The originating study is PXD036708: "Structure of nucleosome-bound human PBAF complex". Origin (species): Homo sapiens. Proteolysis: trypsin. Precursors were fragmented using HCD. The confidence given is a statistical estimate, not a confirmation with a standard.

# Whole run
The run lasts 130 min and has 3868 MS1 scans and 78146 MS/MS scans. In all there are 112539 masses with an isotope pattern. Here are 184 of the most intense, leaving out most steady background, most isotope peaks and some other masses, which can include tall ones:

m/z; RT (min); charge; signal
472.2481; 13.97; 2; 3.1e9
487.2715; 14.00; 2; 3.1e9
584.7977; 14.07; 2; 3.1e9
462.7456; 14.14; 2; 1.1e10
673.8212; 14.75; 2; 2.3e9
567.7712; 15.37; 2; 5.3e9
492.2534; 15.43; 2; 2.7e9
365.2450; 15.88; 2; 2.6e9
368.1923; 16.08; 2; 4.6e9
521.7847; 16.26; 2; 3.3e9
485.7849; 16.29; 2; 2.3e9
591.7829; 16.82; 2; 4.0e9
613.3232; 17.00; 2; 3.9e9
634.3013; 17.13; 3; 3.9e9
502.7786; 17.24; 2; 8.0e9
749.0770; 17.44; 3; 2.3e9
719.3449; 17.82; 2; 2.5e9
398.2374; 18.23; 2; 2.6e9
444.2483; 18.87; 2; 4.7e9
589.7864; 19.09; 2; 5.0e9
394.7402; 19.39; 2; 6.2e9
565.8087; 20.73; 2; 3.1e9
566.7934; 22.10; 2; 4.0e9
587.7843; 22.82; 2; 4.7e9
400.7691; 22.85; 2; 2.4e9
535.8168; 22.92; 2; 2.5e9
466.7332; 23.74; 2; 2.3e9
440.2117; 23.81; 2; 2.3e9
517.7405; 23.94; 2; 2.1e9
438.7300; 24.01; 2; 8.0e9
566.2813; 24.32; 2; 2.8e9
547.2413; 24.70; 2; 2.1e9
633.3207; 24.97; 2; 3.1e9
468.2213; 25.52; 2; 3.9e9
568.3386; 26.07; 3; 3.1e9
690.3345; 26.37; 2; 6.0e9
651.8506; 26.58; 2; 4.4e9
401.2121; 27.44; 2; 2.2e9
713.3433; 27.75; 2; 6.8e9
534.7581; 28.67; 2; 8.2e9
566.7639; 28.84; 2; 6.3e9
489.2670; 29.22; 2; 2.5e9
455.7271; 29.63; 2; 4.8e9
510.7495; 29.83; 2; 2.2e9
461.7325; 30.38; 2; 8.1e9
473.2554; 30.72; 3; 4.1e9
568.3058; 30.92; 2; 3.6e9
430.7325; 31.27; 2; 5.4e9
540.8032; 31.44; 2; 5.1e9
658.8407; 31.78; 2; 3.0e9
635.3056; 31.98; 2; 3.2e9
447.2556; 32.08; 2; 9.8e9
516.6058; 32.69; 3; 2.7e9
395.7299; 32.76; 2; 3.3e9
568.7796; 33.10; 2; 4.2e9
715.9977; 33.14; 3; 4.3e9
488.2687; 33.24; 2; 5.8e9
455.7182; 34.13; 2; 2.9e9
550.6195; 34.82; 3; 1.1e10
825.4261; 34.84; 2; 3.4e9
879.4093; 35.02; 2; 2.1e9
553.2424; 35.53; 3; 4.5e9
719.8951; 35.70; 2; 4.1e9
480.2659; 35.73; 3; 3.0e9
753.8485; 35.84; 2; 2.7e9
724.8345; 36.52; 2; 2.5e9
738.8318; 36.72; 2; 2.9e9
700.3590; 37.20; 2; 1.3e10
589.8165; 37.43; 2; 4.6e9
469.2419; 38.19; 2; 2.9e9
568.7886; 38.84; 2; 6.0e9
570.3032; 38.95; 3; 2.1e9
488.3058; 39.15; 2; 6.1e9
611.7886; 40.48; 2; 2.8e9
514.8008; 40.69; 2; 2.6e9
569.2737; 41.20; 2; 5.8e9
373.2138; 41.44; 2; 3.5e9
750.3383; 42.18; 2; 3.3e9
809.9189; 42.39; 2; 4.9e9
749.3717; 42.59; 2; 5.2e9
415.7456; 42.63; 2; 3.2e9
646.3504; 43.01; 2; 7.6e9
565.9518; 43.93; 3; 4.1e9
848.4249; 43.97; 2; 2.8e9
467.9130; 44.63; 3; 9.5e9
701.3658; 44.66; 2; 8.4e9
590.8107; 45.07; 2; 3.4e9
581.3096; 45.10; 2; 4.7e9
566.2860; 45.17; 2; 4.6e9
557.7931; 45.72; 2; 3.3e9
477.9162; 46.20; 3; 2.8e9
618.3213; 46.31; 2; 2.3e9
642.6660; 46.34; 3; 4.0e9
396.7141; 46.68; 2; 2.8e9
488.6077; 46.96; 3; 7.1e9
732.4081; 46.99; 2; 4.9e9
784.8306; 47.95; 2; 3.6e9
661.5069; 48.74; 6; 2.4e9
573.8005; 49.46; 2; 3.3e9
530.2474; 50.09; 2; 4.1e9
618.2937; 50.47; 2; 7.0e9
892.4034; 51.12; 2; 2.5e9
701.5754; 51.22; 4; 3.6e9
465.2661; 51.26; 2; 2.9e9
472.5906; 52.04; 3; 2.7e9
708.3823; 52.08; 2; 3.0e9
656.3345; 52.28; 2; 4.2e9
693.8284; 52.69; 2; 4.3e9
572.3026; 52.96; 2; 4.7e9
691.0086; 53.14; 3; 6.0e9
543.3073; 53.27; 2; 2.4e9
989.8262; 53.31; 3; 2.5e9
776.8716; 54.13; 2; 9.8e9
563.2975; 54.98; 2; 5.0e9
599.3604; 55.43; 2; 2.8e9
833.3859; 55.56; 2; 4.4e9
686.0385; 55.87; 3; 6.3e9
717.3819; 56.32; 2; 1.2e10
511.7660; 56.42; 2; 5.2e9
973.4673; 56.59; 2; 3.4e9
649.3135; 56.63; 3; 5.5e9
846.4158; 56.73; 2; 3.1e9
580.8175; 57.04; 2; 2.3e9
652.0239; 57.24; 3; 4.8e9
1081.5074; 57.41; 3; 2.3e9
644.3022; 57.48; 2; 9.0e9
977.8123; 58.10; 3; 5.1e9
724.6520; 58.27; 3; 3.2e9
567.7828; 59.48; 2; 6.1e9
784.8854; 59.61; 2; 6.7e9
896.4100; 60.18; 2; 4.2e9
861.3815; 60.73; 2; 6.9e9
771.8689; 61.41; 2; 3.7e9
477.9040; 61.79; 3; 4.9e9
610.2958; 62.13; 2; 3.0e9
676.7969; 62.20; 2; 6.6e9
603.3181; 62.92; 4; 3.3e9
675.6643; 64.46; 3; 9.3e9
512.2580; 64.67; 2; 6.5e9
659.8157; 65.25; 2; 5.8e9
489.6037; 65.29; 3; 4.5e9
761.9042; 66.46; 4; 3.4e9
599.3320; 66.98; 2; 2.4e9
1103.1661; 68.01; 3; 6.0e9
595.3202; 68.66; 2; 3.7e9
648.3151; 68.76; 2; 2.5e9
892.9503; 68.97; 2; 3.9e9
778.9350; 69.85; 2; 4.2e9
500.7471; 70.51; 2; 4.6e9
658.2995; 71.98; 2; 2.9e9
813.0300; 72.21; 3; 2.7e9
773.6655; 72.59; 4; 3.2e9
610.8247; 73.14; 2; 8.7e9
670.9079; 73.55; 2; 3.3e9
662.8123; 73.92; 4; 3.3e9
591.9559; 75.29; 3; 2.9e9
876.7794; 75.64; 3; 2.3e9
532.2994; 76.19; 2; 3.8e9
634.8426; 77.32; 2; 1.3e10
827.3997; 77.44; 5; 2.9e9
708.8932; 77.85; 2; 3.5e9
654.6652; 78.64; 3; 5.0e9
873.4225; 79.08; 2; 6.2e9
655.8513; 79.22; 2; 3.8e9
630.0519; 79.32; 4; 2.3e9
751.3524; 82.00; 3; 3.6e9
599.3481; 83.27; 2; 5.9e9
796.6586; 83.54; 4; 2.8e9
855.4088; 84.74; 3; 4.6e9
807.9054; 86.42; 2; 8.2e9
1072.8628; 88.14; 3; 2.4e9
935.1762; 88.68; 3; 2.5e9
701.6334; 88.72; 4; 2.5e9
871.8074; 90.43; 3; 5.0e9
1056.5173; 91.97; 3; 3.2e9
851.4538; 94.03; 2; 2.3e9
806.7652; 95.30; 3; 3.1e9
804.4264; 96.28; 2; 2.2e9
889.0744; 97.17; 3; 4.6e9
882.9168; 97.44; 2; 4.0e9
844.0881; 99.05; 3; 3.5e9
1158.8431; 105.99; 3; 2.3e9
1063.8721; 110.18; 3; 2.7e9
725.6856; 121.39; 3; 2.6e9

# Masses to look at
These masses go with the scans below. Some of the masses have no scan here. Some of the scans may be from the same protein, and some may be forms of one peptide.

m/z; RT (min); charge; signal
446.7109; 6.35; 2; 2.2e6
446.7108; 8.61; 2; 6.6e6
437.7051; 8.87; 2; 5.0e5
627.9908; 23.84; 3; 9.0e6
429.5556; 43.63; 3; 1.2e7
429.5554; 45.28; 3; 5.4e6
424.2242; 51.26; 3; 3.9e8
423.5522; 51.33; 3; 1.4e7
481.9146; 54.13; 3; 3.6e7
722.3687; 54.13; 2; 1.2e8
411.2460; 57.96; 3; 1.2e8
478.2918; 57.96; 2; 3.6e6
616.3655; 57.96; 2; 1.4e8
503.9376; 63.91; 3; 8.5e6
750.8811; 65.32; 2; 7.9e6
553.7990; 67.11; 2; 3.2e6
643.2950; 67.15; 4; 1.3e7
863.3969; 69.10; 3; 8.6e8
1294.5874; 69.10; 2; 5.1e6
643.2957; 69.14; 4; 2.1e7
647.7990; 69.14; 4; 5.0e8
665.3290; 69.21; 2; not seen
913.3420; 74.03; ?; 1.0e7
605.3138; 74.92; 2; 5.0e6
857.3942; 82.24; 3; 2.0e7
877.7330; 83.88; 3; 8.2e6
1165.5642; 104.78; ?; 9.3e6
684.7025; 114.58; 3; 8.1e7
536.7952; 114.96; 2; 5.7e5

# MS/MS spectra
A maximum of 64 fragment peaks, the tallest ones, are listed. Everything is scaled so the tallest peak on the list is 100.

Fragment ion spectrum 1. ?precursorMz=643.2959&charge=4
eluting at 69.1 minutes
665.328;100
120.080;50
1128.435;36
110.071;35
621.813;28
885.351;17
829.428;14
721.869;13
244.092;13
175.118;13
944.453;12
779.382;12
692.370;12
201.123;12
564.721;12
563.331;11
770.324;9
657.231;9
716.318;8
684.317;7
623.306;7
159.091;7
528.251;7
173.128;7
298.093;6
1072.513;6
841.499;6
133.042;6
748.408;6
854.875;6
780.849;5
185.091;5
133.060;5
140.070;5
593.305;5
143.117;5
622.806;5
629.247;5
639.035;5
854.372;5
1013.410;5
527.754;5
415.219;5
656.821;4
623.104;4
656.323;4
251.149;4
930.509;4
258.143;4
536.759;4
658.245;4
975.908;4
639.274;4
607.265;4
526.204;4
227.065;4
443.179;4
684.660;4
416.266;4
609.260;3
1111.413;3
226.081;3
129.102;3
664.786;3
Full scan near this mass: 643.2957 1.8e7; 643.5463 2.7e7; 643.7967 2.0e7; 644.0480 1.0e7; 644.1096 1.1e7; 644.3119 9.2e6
Likeliest peptide: (pyro)-ETFC(cam)HLDQDISGLQDHEFQIR
Assignment confidence: 65%
Matched peaks:
mz,ion
110.071,H immonium
120.080,F immonium
133.042,C(cam) immonium
173.128,internal IS-CO
175.118,y1
185.091,a2
201.123,internal IS
244.092,internal DQ
251.149,internal HL
258.143,internal ISG
298.093,internal C(cam)H
415.219,y6++
443.179,b7++
526.204,internal C(cam)HLD
527.754,y8-H2O++
528.251,y8-NH3++
536.759,y8++
563.331,y4
564.721,b9++
593.305,y9++
621.813,y10++
639.035,parent-NH3++++
656.323,y11-H2O++
656.821,y11-NH3++
664.786,b11++
665.328,y11++
692.370,y5
721.869,y12++
770.324,b6
779.382,y13++
829.428,y6
885.351,b7
944.453,y7
1013.410,b8
1072.513,y8
1111.413,b9-NH3
1128.435,b9

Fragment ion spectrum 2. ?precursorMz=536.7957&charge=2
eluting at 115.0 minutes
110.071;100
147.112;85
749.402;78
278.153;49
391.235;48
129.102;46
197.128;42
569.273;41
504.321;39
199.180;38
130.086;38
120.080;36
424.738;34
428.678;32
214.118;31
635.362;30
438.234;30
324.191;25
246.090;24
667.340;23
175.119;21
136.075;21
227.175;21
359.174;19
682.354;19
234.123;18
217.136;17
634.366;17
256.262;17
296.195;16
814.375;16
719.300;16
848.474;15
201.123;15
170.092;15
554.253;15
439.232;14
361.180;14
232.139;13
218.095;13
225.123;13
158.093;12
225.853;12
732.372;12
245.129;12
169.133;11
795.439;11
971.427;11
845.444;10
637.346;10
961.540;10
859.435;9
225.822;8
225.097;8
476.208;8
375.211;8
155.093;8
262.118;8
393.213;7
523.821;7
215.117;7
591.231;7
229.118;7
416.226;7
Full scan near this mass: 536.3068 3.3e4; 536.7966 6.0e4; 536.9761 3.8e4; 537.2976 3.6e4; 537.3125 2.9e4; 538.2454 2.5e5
Likeliest peptide: (pyro)-ELVNMILMK
Assignment confidence: 75%
Matched peaks:
mz,ion
129.102,y1-H2O
130.086,y1-NH3
147.112,y1
197.128,a2
199.180,internal IL-CO
214.118,internal VN
217.136,internal MI-CO
218.095,internal NM-CO
225.123,b2
227.175,internal IL
245.129,internal MI
246.090,internal NM
278.153,y2
296.195,a3
324.191,b3
359.174,internal NMI
391.235,y3
416.226,y7-NH3++
424.738,y7++
438.234,b4
504.321,y4
569.273,b5
635.362,y5
682.354,b6
732.372,y6-NH3
749.402,y6
795.439,b7
848.474,y7

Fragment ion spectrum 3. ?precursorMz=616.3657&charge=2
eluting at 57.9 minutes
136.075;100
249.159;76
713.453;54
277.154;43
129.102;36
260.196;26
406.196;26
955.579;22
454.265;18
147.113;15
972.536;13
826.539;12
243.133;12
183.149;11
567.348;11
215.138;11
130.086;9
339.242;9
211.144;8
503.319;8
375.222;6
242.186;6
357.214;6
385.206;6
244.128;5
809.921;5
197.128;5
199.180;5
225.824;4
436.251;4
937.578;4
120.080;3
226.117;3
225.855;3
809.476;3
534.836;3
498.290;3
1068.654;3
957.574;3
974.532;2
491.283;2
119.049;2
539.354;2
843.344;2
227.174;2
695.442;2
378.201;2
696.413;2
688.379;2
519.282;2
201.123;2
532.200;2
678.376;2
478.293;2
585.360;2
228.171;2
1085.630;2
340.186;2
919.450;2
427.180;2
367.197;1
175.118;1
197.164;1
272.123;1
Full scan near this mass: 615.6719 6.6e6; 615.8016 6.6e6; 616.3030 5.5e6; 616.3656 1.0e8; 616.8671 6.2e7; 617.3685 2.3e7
Likeliest peptide: YLEIPLKDLK
Assignment confidence: 99%
Matched peaks:
mz,ion
129.102,y1-H2O
130.086,y1-NH3
136.075,Y immonium
147.113,y1
183.149,internal IP-CO
211.144,internal IP
215.138,internal LE-CO
242.186,y2-H2O
243.133,internal LE
244.128,internal KD
249.159,a2
260.196,y2
277.154,b2
340.186,internal EIP
357.214,y3-H2O
375.222,y3
378.201,a3
406.196,b3
454.265,internal PLKD
478.293,y8++
491.283,a4
503.319,y4
519.282,b4
534.836,y9++
567.348,internal PLKDL
695.442,y6-H2O
713.453,y6
826.539,y7
955.579,y8
972.536,b8
1068.654,y9
1085.630,b9

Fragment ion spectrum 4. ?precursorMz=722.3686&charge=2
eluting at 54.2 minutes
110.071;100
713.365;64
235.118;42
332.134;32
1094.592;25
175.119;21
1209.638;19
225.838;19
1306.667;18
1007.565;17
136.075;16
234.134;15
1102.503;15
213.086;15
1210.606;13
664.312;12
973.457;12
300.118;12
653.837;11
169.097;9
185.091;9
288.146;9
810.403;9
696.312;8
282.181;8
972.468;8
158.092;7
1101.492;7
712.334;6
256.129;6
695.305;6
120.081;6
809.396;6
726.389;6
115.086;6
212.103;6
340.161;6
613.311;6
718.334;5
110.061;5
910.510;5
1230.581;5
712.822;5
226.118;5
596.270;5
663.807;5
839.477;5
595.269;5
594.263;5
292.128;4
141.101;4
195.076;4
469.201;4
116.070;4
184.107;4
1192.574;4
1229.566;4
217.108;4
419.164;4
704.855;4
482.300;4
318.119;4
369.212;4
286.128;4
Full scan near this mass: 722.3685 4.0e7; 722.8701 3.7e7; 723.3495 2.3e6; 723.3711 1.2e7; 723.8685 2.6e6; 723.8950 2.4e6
Likeliest peptide: HPDSPALLYQFR
Assignment confidence: 99%
Matched peaks:
mz,ion
110.071,H immonium
120.081,F immonium
136.075,Y immonium
141.101,internal PA-CO
158.092,y1-NH3
169.097,internal PA
175.119,y1
185.091,internal SP
213.086,internal PD
217.108,b2-H2O
235.118,b2
256.129,internal SPA
282.181,internal PAL
292.128,internal YQ
300.118,internal PDS
332.134,b3-H2O
369.212,internal SPAL
419.164,b4-H2O
613.311,y4
653.837,y11++
713.365,parent-H2O++
726.389,y5
839.477,y6
910.510,y7
1007.565,y8
1094.592,y9
1209.638,y10
1306.667,y11

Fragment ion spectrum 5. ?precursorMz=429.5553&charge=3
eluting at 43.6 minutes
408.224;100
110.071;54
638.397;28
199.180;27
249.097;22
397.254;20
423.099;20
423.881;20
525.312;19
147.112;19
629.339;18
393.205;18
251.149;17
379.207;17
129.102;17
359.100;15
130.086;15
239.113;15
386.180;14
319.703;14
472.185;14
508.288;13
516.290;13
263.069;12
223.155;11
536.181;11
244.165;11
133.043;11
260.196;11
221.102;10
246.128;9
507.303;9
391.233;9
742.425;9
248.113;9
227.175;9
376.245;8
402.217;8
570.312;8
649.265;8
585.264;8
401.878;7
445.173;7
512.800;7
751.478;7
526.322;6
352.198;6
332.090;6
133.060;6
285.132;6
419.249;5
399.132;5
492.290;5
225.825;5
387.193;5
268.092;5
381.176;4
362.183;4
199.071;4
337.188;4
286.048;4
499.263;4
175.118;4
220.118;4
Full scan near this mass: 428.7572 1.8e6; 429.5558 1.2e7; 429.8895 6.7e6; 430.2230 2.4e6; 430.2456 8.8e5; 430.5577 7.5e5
Likeliest peptide: M(ox)DC(cam)LLLQHLK
Assignment confidence: 99%
Matched peaks:
mz,ion
110.071,H immonium
129.102,y1-H2O
130.086,y1-NH3
133.043,C(cam) immonium
147.112,y1
199.071,b2-CH4SO
260.196,y2
263.069,b2
319.703,y5++
359.100,b3-CH4SO
376.245,y6++
379.207,internal LQH
397.254,y3
408.224,parent-CH4SO+++
423.099,b3
423.881,parent-NH3+++
472.185,b4-CH4SO
492.290,internal LLQH
507.303,y4-H2O
508.288,y4-NH3
512.800,y8++
525.312,y4
536.181,b4
570.312,y9++
585.264,b5-CH4SO
638.397,y5
649.265,b5
751.478,y6

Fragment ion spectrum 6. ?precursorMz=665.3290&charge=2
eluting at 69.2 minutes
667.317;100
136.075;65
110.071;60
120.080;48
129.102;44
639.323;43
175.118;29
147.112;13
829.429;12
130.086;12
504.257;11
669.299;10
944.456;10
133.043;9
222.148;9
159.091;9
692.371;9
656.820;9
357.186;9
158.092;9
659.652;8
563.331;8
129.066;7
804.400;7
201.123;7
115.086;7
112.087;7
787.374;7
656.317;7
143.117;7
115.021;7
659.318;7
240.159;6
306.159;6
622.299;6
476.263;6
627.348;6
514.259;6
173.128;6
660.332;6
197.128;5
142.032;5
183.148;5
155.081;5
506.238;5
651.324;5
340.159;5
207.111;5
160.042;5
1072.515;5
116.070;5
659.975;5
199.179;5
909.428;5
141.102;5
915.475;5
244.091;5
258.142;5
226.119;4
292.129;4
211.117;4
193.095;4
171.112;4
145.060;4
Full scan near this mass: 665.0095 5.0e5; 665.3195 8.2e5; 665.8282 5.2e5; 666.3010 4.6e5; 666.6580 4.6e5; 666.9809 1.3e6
Likeliest peptide: SGLQDHEFQIR
Assignment confidence: 95%
Matched peaks:
mz,ion
110.071,H immonium
112.087,R-NH3 immonium
120.080,F immonium
145.060,b2
158.092,y1-NH3
175.118,y1
258.142,b3
563.331,y4
656.820,parent-NH3++
692.371,y5
829.429,y6
944.456,y7
1072.515,y8

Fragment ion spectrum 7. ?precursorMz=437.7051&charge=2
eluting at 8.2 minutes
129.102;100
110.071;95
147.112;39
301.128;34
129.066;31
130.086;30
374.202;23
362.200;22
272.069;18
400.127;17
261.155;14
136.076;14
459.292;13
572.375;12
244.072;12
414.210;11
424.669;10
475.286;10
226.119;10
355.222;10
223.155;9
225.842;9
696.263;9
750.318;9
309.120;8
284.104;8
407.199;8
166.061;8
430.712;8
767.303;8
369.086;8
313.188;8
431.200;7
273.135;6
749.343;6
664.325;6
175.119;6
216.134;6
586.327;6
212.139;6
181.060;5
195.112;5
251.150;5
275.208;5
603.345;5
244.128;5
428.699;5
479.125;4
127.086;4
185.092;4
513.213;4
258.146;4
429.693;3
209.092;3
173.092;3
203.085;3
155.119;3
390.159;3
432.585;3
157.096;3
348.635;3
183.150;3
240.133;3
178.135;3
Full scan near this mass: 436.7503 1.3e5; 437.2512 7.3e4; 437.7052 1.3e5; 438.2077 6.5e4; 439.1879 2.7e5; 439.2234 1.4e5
Likeliest peptide: (pyro)-EC(cam)QLTNK
Assignment confidence: 90%
Matched peaks:
mz,ion
129.102,y1-H2O
130.086,y1-NH3
147.112,y1
244.072,a2
244.128,y2-NH3
261.155,y2
272.069,b2
362.200,y3
400.127,b3
428.699,parent-H2O++
475.286,y4
513.213,b4
603.345,y5

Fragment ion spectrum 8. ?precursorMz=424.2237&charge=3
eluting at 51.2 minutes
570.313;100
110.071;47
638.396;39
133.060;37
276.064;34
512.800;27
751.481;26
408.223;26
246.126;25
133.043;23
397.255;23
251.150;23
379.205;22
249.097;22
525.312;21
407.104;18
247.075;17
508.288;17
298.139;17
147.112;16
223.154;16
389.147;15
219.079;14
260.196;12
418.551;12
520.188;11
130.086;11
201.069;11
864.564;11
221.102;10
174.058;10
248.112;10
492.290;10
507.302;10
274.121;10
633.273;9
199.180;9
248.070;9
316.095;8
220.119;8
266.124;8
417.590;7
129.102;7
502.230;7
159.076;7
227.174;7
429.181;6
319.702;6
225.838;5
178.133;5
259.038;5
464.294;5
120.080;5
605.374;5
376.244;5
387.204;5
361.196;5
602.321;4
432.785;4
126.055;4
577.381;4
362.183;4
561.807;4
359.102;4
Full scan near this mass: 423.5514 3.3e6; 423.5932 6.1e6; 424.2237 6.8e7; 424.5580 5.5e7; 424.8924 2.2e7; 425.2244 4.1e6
Compared with scan 5, the neutral mass is about 15.99 Da lighter. Recurring here: that scan's y3, y4, y5, y5++, y6, y6++, y8++ and y9++. Shifted by that mass: that scan's b2 to 247.075, b3 to 407.104, b4 to 520.188, b5 to 633.273.
Likeliest peptide: MDC(cam)LLLQHLK
Assignment confidence: 99%
Matched peaks:
mz,ion
110.071,H immonium
129.102,y1-H2O
130.086,y1-NH3
133.043,C(cam) immonium
147.112,y1
199.180,internal LL-CO
219.079,a2
223.154,internal HL-CO
227.174,internal LL
246.126,internal C(cam)L-CO
247.075,b2
248.070,internal DC(cam)-CO
251.150,internal HL
260.196,y2
266.124,internal QH
274.121,internal C(cam)L
276.064,internal DC(cam)
319.702,y5++
376.244,y6++
379.205,internal LQH
387.204,internal C(cam)LL
389.147,internal DC(cam)L
397.255,y3
407.104,b3
418.551,parent-NH3+++
432.785,y7++
492.290,internal LLQH
502.230,internal DC(cam)LL
507.302,y4-H2O
508.288,y4-NH3
512.800,y8++
520.188,b4
525.312,y4
561.807,y9-NH3++
570.313,y9++
633.273,b5
638.396,y5
751.481,y6
864.564,y7

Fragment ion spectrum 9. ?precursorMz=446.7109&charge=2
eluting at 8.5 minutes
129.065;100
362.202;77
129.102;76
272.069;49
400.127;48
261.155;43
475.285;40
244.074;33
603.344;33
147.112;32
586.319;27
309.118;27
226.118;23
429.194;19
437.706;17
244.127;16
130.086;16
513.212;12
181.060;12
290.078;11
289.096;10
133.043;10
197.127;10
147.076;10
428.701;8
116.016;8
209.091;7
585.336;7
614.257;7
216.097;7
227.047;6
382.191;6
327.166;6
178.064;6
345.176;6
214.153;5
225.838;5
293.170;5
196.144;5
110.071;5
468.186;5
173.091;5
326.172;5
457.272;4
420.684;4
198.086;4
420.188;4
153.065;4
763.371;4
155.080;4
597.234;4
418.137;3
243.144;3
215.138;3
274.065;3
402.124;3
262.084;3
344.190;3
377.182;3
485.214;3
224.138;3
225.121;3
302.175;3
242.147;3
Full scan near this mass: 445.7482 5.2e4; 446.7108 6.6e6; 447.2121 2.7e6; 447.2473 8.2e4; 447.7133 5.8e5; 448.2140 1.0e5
Compared with scan 7, this peptide measures about 18.01 Da heavier. Shared peaks include that scan's y1, y2, y3, y4 and y5. Shifted by that mass: that scan's b2 to 290.078, b3 to 418.137.
Likeliest peptide: EC(cam)QLTNK
Assignment confidence: 99%
Matched peaks:
mz,ion
129.102,y1-H2O
130.086,y1-NH3
133.043,C(cam) immonium
147.112,y1
197.127,internal LT-H2O
198.086,internal TN-H2O
214.153,internal QL-CO
215.138,internal LT
216.097,internal TN
242.147,internal QL
243.144,y2-H2O
244.127,y2-NH3
261.155,y2
262.084,a2
272.069,b2-H2O
289.096,internal C(cam)Q
290.078,b2
293.170,y5-H2O++
302.175,y5++
344.190,y3-H2O
345.176,y3-NH3
362.202,y3
382.191,y6++
400.127,b3-H2O
418.137,b3
437.706,parent-H2O++
457.272,y4-H2O
475.285,y4
513.212,b4-H2O
585.336,y5-H2O
586.319,y5-NH3
603.344,y5
614.257,b5-H2O
763.371,y6

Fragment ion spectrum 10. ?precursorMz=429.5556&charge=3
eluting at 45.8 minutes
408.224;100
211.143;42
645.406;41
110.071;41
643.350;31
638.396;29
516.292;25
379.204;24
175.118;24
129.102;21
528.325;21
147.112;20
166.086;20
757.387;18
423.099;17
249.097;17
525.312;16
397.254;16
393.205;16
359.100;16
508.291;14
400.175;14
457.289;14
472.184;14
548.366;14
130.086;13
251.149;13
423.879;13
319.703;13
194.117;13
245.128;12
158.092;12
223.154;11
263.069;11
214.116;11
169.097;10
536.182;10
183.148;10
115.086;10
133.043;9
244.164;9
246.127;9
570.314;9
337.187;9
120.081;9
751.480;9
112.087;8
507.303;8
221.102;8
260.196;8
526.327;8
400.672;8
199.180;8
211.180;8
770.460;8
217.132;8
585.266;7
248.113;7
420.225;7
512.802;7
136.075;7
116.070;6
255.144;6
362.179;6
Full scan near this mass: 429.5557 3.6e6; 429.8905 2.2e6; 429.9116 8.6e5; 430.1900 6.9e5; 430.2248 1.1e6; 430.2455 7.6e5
The same precursor as scan 5, but 2 min later. Recurring here: scan 5's y2, y3, y4, y5, y5++, y6, y8++ and y9++.
Likeliest peptide: M(ox)DC(cam)LLLQHLK
Assignment confidence: 99%
Matched peaks:
mz,ion
110.071,H immonium
129.102,y1-H2O
130.086,y1-NH3
133.043,C(cam) immonium
147.112,y1
260.196,y2
263.069,b2
319.703,y5++
359.100,b3-CH4SO
397.254,y3
408.224,parent-CH4SO+++
423.099,b3
423.879,parent-NH3+++
472.184,b4-CH4SO
507.303,y4-H2O
508.291,y4-NH3
512.802,y8++
525.312,y4
536.182,b4
570.314,y9++
585.266,b5-CH4SO
638.396,y5
751.480,y6

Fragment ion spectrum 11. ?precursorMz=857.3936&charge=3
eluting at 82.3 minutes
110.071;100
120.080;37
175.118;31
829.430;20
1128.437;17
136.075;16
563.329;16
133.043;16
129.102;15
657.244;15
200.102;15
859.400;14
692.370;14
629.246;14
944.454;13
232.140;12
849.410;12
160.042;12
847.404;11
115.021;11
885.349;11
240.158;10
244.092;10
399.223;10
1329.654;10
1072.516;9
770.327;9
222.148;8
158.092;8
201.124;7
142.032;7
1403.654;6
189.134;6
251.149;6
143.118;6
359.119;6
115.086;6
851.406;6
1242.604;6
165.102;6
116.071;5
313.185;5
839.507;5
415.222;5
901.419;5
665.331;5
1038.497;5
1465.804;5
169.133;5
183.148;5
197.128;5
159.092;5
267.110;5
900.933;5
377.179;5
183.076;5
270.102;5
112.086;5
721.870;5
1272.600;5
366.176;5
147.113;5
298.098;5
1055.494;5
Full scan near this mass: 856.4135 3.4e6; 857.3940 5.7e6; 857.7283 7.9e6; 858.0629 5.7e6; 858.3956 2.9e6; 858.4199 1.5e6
Compared with scan 6, the neutral mass is about 1240.52 Da heavier. The peaks in common include scan 6's y1, y4, y5, y6, y7 and y8.
Likeliest peptide: (pyro)-ETFC(cam)HLDQDISGLQDHEFQIR
Assignment confidence: 65%
Matched peaks:
mz,ion
110.071,H immonium
112.086,R-NH3 immonium
120.080,F immonium
133.043,C(cam) immonium
158.092,y1-NH3
175.118,y1
201.124,internal IS
244.092,internal DQ
251.149,internal HL
267.110,internal HE
270.102,internal C(cam)H-CO
298.098,internal C(cam)H
359.119,internal DQD
366.176,internal HLD
415.222,y6++
563.329,y4
629.246,a5
657.244,b5
665.331,y11++
692.370,y5
721.870,y12++
770.327,b6
829.430,y6
885.349,b7
900.933,y15++
944.454,y7
1055.494,y8-NH3
1072.516,y8
1128.437,b9
1329.654,y11

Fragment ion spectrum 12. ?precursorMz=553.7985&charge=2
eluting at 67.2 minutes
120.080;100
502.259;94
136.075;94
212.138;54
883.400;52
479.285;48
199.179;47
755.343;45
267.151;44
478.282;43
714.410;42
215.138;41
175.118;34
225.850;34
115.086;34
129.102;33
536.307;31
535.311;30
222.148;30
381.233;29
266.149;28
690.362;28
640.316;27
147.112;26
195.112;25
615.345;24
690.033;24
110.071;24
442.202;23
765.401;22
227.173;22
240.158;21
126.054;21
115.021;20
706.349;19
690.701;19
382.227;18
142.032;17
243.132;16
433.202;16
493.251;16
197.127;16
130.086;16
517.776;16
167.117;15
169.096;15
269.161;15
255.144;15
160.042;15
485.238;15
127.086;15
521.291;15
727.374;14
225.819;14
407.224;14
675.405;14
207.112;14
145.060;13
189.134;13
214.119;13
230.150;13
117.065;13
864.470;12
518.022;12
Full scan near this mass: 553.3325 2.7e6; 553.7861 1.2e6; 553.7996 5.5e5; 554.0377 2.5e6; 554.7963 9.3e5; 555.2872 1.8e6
Likeliest peptide: ELVNMILM(ox)K
Assignment confidence: 75%
Also possible: ELVNM(ox)ILMK (15%)
Matched peaks for the leading candidate:
mz,ion
129.102,y1-H2O
130.086,y1-NH3
147.112,y1
215.138,a2
230.150,y2-CH4SO
243.132,b2
765.401,y6
864.470,y7

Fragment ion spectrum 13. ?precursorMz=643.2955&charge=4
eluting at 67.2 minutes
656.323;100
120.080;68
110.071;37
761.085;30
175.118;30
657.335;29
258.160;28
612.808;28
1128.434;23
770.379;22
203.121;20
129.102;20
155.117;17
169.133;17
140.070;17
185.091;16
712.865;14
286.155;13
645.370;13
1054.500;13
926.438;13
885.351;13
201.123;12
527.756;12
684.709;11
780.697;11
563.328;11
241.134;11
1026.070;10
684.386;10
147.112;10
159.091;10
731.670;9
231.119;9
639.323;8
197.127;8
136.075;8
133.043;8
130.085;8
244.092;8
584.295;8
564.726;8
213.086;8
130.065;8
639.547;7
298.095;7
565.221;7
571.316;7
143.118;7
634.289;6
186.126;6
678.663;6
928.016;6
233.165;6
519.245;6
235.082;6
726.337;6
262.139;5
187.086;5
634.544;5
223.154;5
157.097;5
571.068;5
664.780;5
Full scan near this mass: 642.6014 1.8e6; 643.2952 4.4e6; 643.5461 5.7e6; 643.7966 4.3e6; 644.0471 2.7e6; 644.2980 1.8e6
Likeliest peptide: ETFC(cam)HLDQDISGLQD(-h2o)HEFQIR
Assignment confidence: 55%
Also possible: ETFC(cam)HLDQDISGLQDHE(-h2o)FQIR (30%)
Matched peaks for the leading candidate:
mz,ion
110.071,H immonium
120.080,F immonium
133.043,C(cam) immonium
175.118,y1
201.123,internal IS
213.086,b2-H2O
235.082,internal D(-h2o)H
244.092,internal DQ
298.095,internal C(cam)H
519.245,y8-NH3++
527.756,y8++
563.328,y4
564.726,b9-H2O++
584.295,y9++
612.808,y10++
656.323,y11++
664.780,b11-H2O++
712.865,y12++
731.670,y18+++
770.379,y13++
780.697,y19+++
885.351,b7-H2O
926.438,y7
1054.500,y8
1128.434,b9-H2O

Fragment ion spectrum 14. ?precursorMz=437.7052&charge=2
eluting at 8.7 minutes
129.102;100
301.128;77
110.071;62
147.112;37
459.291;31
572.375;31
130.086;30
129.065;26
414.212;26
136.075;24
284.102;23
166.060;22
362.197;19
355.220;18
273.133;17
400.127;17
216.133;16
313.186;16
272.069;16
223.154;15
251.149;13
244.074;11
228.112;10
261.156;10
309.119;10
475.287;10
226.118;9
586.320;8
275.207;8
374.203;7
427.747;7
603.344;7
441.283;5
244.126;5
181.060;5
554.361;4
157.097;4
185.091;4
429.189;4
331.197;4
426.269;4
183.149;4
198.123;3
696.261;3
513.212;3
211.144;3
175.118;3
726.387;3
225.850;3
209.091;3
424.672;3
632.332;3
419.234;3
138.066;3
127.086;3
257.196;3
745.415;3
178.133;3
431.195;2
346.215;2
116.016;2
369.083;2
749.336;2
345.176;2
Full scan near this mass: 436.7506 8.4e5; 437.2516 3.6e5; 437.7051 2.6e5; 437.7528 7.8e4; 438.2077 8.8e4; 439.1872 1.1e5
The same precursor as scan 7. The peaks in common include that scan's b2, b3, b4, y1, y2, y4 and y5.
Likeliest peptide: (pyro)-EC(cam)QLTNK
Assignment confidence: 90%
Matched peaks:
mz,ion
129.102,y1-H2O
130.086,y1-NH3
147.112,y1
244.074,a2
244.126,y2-NH3
261.156,y2
272.069,b2
345.176,y3-NH3
400.127,b3
429.189,parent-NH3++
475.287,y4
513.212,b4
586.320,y5-NH3
603.344,y5

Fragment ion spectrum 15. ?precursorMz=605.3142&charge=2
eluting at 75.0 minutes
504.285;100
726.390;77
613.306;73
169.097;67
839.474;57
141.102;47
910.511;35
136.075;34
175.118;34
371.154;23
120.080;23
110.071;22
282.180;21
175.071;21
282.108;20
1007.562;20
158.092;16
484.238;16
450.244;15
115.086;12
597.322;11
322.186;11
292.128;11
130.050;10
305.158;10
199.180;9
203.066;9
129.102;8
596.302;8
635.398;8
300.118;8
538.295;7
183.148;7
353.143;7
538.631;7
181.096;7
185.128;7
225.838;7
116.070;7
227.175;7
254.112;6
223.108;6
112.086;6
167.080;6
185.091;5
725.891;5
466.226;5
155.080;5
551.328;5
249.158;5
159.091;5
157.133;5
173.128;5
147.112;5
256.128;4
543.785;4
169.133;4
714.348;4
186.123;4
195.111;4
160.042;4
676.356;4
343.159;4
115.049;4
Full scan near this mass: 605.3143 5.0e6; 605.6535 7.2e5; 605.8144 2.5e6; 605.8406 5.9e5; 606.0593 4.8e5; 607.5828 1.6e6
Compared with scan 4, the neutral mass is about 234.11 Da lighter. Shared peaks include that scan's y1, y4, y5, y6, y7 and y8.
Likeliest peptide: DSPALLYQFR
Assignment confidence: 99%
Matched peaks:
mz,ion
112.086,R-NH3 immonium
120.080,F immonium
136.075,Y immonium
141.102,internal PA-CO
157.133,internal AL-CO
158.092,y1-NH3
167.080,internal SP-H2O
169.097,internal PA
175.071,a2
175.118,y1
185.091,internal SP
185.128,internal AL
199.180,internal LL-CO
203.066,b2
227.175,internal LL
256.128,internal SPA
282.108,b3-H2O
282.180,internal PAL
292.128,internal YQ
300.118,b3
305.158,y2-NH3
322.186,y2
343.159,a4
353.143,b4-H2O
371.154,b4
450.244,y3
466.226,b5-H2O
484.238,b5
504.285,y8++
597.322,b6
613.306,y4
726.390,y5
839.474,y6
910.511,y7
1007.562,y8

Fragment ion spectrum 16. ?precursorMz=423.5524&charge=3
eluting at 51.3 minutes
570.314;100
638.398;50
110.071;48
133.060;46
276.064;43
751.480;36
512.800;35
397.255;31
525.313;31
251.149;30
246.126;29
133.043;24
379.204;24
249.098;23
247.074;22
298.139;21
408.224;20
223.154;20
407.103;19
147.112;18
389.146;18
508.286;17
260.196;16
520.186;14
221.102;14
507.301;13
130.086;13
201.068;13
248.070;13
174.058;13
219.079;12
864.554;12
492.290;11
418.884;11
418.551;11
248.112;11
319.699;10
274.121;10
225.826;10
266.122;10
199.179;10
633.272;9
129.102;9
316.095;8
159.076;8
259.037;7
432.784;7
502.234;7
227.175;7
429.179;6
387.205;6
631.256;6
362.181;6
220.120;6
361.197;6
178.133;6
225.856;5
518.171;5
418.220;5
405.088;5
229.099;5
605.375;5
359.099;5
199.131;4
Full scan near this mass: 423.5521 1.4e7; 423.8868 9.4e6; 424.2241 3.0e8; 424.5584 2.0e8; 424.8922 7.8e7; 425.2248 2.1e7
Relative to scan 5, this peptide measures about 18.01 Da lighter. Recurring here: scan 5's y1, y2, y3, y4, y5, y5++, y6 and y8++. Shifted by that mass: that scan's b3 to 405.088, b4 to 518.171, b5 to 631.256.
Likeliest peptide: M(ox)D(-h2o)C(cam)LLLQHLK
Assignment confidence: 90%
Matched peaks:
mz,ion
110.071,H immonium
129.102,y1-H2O
130.086,y1-NH3
133.043,C(cam) immonium
147.112,y1
199.131,y3++
260.196,y2
319.699,y5++
379.204,internal LQH
387.205,internal C(cam)LL
397.255,y3
405.088,b3
432.784,y7++
492.290,internal LLQH
507.301,y4-H2O
508.286,y4-NH3
512.800,y8++
518.171,b4
525.313,y4
631.256,b5
638.398,y5
751.480,y6

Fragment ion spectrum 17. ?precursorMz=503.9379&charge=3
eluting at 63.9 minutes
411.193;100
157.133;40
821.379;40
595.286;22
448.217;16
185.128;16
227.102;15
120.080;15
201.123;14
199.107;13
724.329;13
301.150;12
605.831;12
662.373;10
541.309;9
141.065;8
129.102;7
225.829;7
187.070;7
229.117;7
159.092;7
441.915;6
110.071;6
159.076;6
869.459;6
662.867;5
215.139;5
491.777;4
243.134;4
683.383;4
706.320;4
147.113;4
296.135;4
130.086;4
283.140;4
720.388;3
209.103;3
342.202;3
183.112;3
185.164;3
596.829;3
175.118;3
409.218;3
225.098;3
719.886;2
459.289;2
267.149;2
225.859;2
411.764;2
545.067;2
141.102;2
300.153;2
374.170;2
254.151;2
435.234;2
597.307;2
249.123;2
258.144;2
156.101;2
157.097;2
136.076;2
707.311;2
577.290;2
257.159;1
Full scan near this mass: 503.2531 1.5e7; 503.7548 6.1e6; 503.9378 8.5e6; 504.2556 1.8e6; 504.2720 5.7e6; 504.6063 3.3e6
Likeliest peptide: ADIEVIWSHAIQK
Assignment confidence: 99%
Matched peaks:
mz,ion
110.071,H immonium
129.102,y1-H2O
130.086,y1-NH3
147.113,y1
159.076,a2
159.092,W immonium
187.070,b2
257.159,y2-H2O
258.144,y2-NH3
296.135,internal SHA
300.153,b3
342.202,internal IEV
409.218,internal SHAI
435.234,y7++
441.915,y11+++
459.289,y4
491.777,y8++
541.309,y9++
596.829,y10-H2O++
605.831,y10++
662.373,y11++
683.383,y6
719.886,y12++
720.388,y12++ iso1
869.459,y7

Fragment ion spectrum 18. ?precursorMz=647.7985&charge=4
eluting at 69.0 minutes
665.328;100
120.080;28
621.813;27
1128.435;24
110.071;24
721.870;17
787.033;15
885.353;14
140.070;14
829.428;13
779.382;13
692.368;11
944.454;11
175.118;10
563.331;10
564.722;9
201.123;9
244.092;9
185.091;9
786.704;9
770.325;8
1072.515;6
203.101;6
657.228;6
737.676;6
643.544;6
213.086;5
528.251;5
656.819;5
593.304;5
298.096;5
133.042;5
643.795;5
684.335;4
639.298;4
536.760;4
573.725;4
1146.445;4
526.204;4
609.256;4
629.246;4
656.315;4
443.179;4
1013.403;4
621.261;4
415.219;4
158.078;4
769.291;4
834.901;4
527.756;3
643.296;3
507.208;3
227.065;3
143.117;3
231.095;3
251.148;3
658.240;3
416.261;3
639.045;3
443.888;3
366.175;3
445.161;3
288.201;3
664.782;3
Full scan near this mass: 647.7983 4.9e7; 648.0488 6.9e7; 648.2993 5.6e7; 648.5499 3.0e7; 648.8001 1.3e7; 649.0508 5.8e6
Against scan 6, the neutral mass is about 1258.52 Da heavier. The peaks in common include scan 6's y1, y4, y5, y6, y7 and y8.
Likeliest peptide: ETFC(cam)HLDQDISGLQDHEFQIR
Assignment confidence: 99%
Matched peaks:
mz,ion
110.071,H immonium
120.080,F immonium
133.042,C(cam) immonium
175.118,y1
201.123,internal IS
203.101,a2
213.086,b2-H2O
231.095,b2
244.092,internal DQ
251.148,internal HL
288.201,y2
298.096,internal C(cam)H
366.175,internal HLD
415.219,y6++
416.261,y3
443.179,b7-H2O++
443.888,y11+++
445.161,internal FC(cam)H
507.208,b8-H2O++
526.204,internal C(cam)HLD
527.756,y8-H2O++
528.251,y8-NH3++
536.760,y8++
563.331,y4
564.722,b9-H2O++
573.725,b9++
593.304,y9++
621.261,b10-H2O++
621.813,y10++
643.296,parent-H2O++++
643.544,parent-NH3++++
643.795,parent-NH3++++ iso1
656.315,y11-H2O++
656.819,y11-NH3++
664.782,b11-H2O++
665.328,y11++
684.335,y17+++
692.368,y5
721.870,y12++
737.676,y18+++
770.325,b6-H2O
779.382,y13++
786.704,y19+++
787.033,y19+++ iso1
829.428,y6
834.901,y14-NH3++
885.353,b7-H2O
944.454,y7
1013.403,b8-H2O
1072.515,y8
1128.435,b9-H2O
1146.445,b9

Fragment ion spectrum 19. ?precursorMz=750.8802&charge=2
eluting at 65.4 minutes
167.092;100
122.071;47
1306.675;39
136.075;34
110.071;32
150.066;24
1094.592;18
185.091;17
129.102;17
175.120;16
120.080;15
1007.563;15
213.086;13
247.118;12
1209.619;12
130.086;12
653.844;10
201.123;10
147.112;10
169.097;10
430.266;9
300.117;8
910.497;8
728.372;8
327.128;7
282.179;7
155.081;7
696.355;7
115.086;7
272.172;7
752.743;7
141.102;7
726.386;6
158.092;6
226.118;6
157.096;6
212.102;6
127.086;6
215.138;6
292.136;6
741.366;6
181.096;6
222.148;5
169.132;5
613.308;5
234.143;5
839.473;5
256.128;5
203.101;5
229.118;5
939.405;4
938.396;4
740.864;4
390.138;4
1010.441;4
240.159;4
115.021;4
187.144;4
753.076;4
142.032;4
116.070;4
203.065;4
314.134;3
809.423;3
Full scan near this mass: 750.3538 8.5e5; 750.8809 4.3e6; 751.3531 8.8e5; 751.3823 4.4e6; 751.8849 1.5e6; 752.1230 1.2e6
Against scan 4, the neutral mass is about 57.02 Da heavier. Shared peaks include that scan's y5, y6, y7, y8, y9, y10, y11 and y11++. Moved by the same mass: scan 4's b2 to 292.136.
Likeliest peptide: (cam)-HPDSPALLYQFR
Assignment confidence: 65%
Also possible: H(cam)PDSPALLYQFR (20%)
Matched peaks for the leading candidate:
mz,ion
110.071,H immonium
120.080,F immonium
136.075,Y immonium
141.102,internal PA-CO
157.096,internal SP-CO
158.092,y1-NH3
167.092,a1
169.097,internal PA
175.120,y1
185.091,internal SP
203.065,internal DS
213.086,internal PD
256.128,internal SPA
282.179,internal PAL
292.136,b2
300.117,internal PDS
613.308,y4
653.844,y11++
726.386,y5
839.473,y6
910.497,y7
1007.563,y8
1094.592,y9
1209.619,y10
1306.675,y11

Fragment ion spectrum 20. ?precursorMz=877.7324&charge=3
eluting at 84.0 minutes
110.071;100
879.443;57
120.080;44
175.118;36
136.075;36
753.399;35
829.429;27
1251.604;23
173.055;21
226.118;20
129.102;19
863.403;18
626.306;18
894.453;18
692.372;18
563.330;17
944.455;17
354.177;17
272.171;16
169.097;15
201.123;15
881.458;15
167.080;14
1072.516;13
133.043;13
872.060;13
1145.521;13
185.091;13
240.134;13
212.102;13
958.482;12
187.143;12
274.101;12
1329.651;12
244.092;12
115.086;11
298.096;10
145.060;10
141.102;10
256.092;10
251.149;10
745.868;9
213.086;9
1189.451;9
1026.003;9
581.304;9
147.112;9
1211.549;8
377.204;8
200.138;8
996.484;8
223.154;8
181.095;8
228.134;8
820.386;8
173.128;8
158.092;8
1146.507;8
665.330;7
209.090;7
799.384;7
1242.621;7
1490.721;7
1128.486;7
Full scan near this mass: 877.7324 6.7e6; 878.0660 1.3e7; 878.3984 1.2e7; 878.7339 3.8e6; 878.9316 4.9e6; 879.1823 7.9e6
Against scan 18, this peptide measures about 43.01 Da heavier. The peaks in common include that scan's y1, y4, y5, y6, y7, y8 and y11++. Shifted by that mass: scan 18's b2 to 274.101, b9 to 1189.451.
Likeliest peptide: (carb)-ETFC(cam)HLDQDISGLQDHEFQIR
Assignment confidence: 90%
Matched peaks:
mz,ion
110.071,H immonium
120.080,F immonium
133.043,C(cam) immonium
145.060,a1
158.092,y1-NH3
173.055,b1
175.118,y1
256.092,b2-H2O
274.101,b2
563.330,y4
665.330,y11++
692.372,y5
820.386,y20+++
829.429,y6
872.060,parent-NH3+++
944.455,y7
1026.003,y17++
1072.516,y8
1189.451,b9
1242.621,y10
1329.651,y11

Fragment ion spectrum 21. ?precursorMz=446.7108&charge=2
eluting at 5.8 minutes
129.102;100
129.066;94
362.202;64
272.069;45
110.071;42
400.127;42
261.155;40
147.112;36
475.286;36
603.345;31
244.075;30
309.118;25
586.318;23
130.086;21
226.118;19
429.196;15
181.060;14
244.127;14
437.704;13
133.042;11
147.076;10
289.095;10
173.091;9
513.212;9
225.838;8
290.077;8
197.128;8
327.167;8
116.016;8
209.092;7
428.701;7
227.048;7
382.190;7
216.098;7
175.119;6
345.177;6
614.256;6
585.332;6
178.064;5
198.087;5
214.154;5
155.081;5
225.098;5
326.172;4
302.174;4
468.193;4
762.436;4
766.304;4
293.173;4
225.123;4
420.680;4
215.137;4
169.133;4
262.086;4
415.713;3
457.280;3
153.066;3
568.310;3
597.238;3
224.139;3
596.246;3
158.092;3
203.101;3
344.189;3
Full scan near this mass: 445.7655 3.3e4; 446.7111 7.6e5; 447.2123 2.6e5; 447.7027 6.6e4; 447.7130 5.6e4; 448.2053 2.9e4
Same precursor as scan 9, but 3 min earlier. The peaks in common include that scan's b2, y1, y2, y3, y4, y5, y5++ and y6++.
Likeliest peptide: EC(cam)QLTNK
Assignment confidence: 99%
Matched peaks:
mz,ion
129.102,y1-H2O
130.086,y1-NH3
133.042,C(cam) immonium
147.112,y1
197.128,internal LT-H2O
198.087,internal TN-H2O
215.137,internal LT
216.098,internal TN
244.127,y2-NH3
261.155,y2
262.086,a2
272.069,b2-H2O
289.095,internal C(cam)Q
290.077,b2
293.173,y5-H2O++
302.174,y5++
344.189,y3-H2O
345.177,y3-NH3
362.202,y3
382.190,y6++
400.127,b3-H2O
437.704,parent-H2O++
457.280,y4-H2O
475.286,y4
513.212,b4-H2O
585.332,y5-H2O
586.318,y5-NH3
603.345,y5
614.256,b5-H2O

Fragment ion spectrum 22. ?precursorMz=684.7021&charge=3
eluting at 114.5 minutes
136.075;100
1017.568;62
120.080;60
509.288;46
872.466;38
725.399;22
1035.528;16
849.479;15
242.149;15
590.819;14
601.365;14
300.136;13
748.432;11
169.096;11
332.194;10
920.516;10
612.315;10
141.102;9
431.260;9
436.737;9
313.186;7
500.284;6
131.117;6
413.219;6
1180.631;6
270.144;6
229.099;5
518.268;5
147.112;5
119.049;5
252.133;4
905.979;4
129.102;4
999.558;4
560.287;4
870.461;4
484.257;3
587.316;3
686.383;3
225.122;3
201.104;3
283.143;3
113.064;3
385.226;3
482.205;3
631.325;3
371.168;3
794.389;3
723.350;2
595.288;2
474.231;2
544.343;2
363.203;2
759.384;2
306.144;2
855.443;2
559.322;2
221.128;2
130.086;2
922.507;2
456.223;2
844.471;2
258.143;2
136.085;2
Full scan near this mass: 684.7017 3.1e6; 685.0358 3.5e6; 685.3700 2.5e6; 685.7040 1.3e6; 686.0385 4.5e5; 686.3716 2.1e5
Likeliest peptide: LQAPMALFYPATFGIVGQK
Assignment confidence: 99%
Matched peaks:
mz,ion
120.080,F immonium
129.102,y1-H2O
130.086,y1-NH3
136.075,Y immonium
141.102,internal AP-CO
147.112,y1
169.096,internal AP
201.104,internal PM-CO
225.122,b2-NH3
229.099,internal PM
242.149,b2
252.133,internal PAT-H2O
258.143,y2-NH3
270.144,internal PAT
300.136,internal APM
306.144,internal TFG
313.186,b3
332.194,y3
413.219,internal PMAL
431.260,y4
474.231,internal PATFG
500.284,y10-H2O++
509.288,y10++
544.343,y5
560.287,internal PMALF
587.316,internal PATFGI
590.819,y11++
595.288,b6-NH3
601.365,y6
612.315,b6
723.350,internal PMALFY
725.399,b7
748.432,y7
844.471,a8
849.479,y8
855.443,b8-NH3
870.461,y16++
872.466,b8
905.979,y17++
920.516,y9
999.558,y10-H2O
1017.568,y10
1035.528,b9
1180.631,y11

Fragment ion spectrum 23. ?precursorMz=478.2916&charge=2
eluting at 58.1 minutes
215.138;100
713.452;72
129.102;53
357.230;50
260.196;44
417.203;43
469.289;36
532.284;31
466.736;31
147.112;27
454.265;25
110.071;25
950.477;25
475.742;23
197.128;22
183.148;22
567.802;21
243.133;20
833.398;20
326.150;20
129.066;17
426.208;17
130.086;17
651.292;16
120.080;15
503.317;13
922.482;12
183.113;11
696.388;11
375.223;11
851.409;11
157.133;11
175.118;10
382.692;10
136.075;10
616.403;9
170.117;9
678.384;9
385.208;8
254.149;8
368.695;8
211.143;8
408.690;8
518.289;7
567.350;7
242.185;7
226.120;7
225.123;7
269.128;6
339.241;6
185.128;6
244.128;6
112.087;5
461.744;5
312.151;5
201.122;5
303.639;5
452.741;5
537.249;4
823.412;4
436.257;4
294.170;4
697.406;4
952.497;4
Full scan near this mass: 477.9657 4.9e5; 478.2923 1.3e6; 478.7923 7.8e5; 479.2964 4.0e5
Compared with scan 3, this peptide measures about 276.15 Da lighter. The two peak together, so the shorter may have broken off the longer in the ion source. Shared peaks include scan 3's y1, y2, y3, y4 and y6. Moved by the same mass: that scan's b4 to 243.133 (b2 here), b8 to 696.388 (b6 here).
Likeliest peptide: EIPLKDLK
Assignment confidence: 99%
Matched peaks:
mz,ion
129.102,y1-H2O
130.086,y1-NH3
147.112,y1
215.138,a2
225.123,b2-H2O
242.185,y2-H2O
243.133,b2
260.196,y2
357.230,y6++
375.223,y3
454.265,internal PLKD
469.289,parent-H2O++
503.317,y4
567.350,internal PLKDL
616.403,y5
678.384,b6-H2O
696.388,b6
713.452,y6

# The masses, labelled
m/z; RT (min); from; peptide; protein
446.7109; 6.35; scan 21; EC(cam)QLTNK; ACTR8
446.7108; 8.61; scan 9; EC(cam)QLTNK; ACTR8
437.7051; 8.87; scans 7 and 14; (pyro)-EC(cam)QLTNK; ACTR8
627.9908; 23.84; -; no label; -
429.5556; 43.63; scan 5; M(ox)DC(cam)LLLQHLK; ACTR8
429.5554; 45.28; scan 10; M(ox)DC(cam)LLLQHLK; ACTR8
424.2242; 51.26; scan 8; MDC(cam)LLLQHLK; ACTR8
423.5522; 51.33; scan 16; M(ox)D(-h2o)C(cam)LLLQHLK; ACTR8
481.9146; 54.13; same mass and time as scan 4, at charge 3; HPDSPALLYQFR; ACTR8
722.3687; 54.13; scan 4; HPDSPALLYQFR; ACTR8
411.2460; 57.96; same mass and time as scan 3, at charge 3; YLEIPLKDLK; ACTR8
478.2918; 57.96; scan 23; EIPLKDLK; ACTR8
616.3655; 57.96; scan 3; YLEIPLKDLK; ACTR8
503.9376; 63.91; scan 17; ADIEVIWSHAIQK; ACTR8
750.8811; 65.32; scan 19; (cam)-HPDSPALLYQFR (site uncertain); ACTR8
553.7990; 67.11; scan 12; ELVNMILM(ox)K (site uncertain); ACTR8
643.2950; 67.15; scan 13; ETFC(cam)HLDQDISGLQD(-h2o)HEFQIR (site uncertain); ACTR8
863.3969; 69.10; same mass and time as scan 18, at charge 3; ETFC(cam)HLDQDISGLQDHEFQIR; ACTR8
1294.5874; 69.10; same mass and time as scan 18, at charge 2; ETFC(cam)HLDQDISGLQDHEFQIR; ACTR8
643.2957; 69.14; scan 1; (pyro)-ETFC(cam)HLDQDISGLQDHEFQIR (uncertain); ACTR8, if the peptide is right
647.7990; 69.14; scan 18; ETFC(cam)HLDQDISGLQDHEFQIR; ACTR8
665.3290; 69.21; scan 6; SGLQDHEFQIR; ACTR8
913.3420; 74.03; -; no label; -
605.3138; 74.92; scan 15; DSPALLYQFR; ACTR8
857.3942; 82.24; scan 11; (pyro)-ETFC(cam)HLDQDISGLQDHEFQIR (uncertain); ACTR8, if the peptide is right
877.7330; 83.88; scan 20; (carb)-ETFC(cam)HLDQDISGLQDHEFQIR; ACTR8
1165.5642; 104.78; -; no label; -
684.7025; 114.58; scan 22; LQAPMALFYPATFGIVGQK; ACTR8
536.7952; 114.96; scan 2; (pyro)-ELVNMILMK (uncertain); ACTR8, if the peptide is right

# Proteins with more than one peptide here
- Scans 3, 4, 5, 6, 7, 8, 9, 10, 12, 13, 14, 15, 16, 17, 18, 19, 20, 21, 22 and 23: 11 peptides of Actin-related protein 8 (ACTR8, Q9H981). These scans cover residues 206-228, 247-255, 331-380 and 386-404 of its 624 residues. Scans 1, 2 and 11 may belong here too.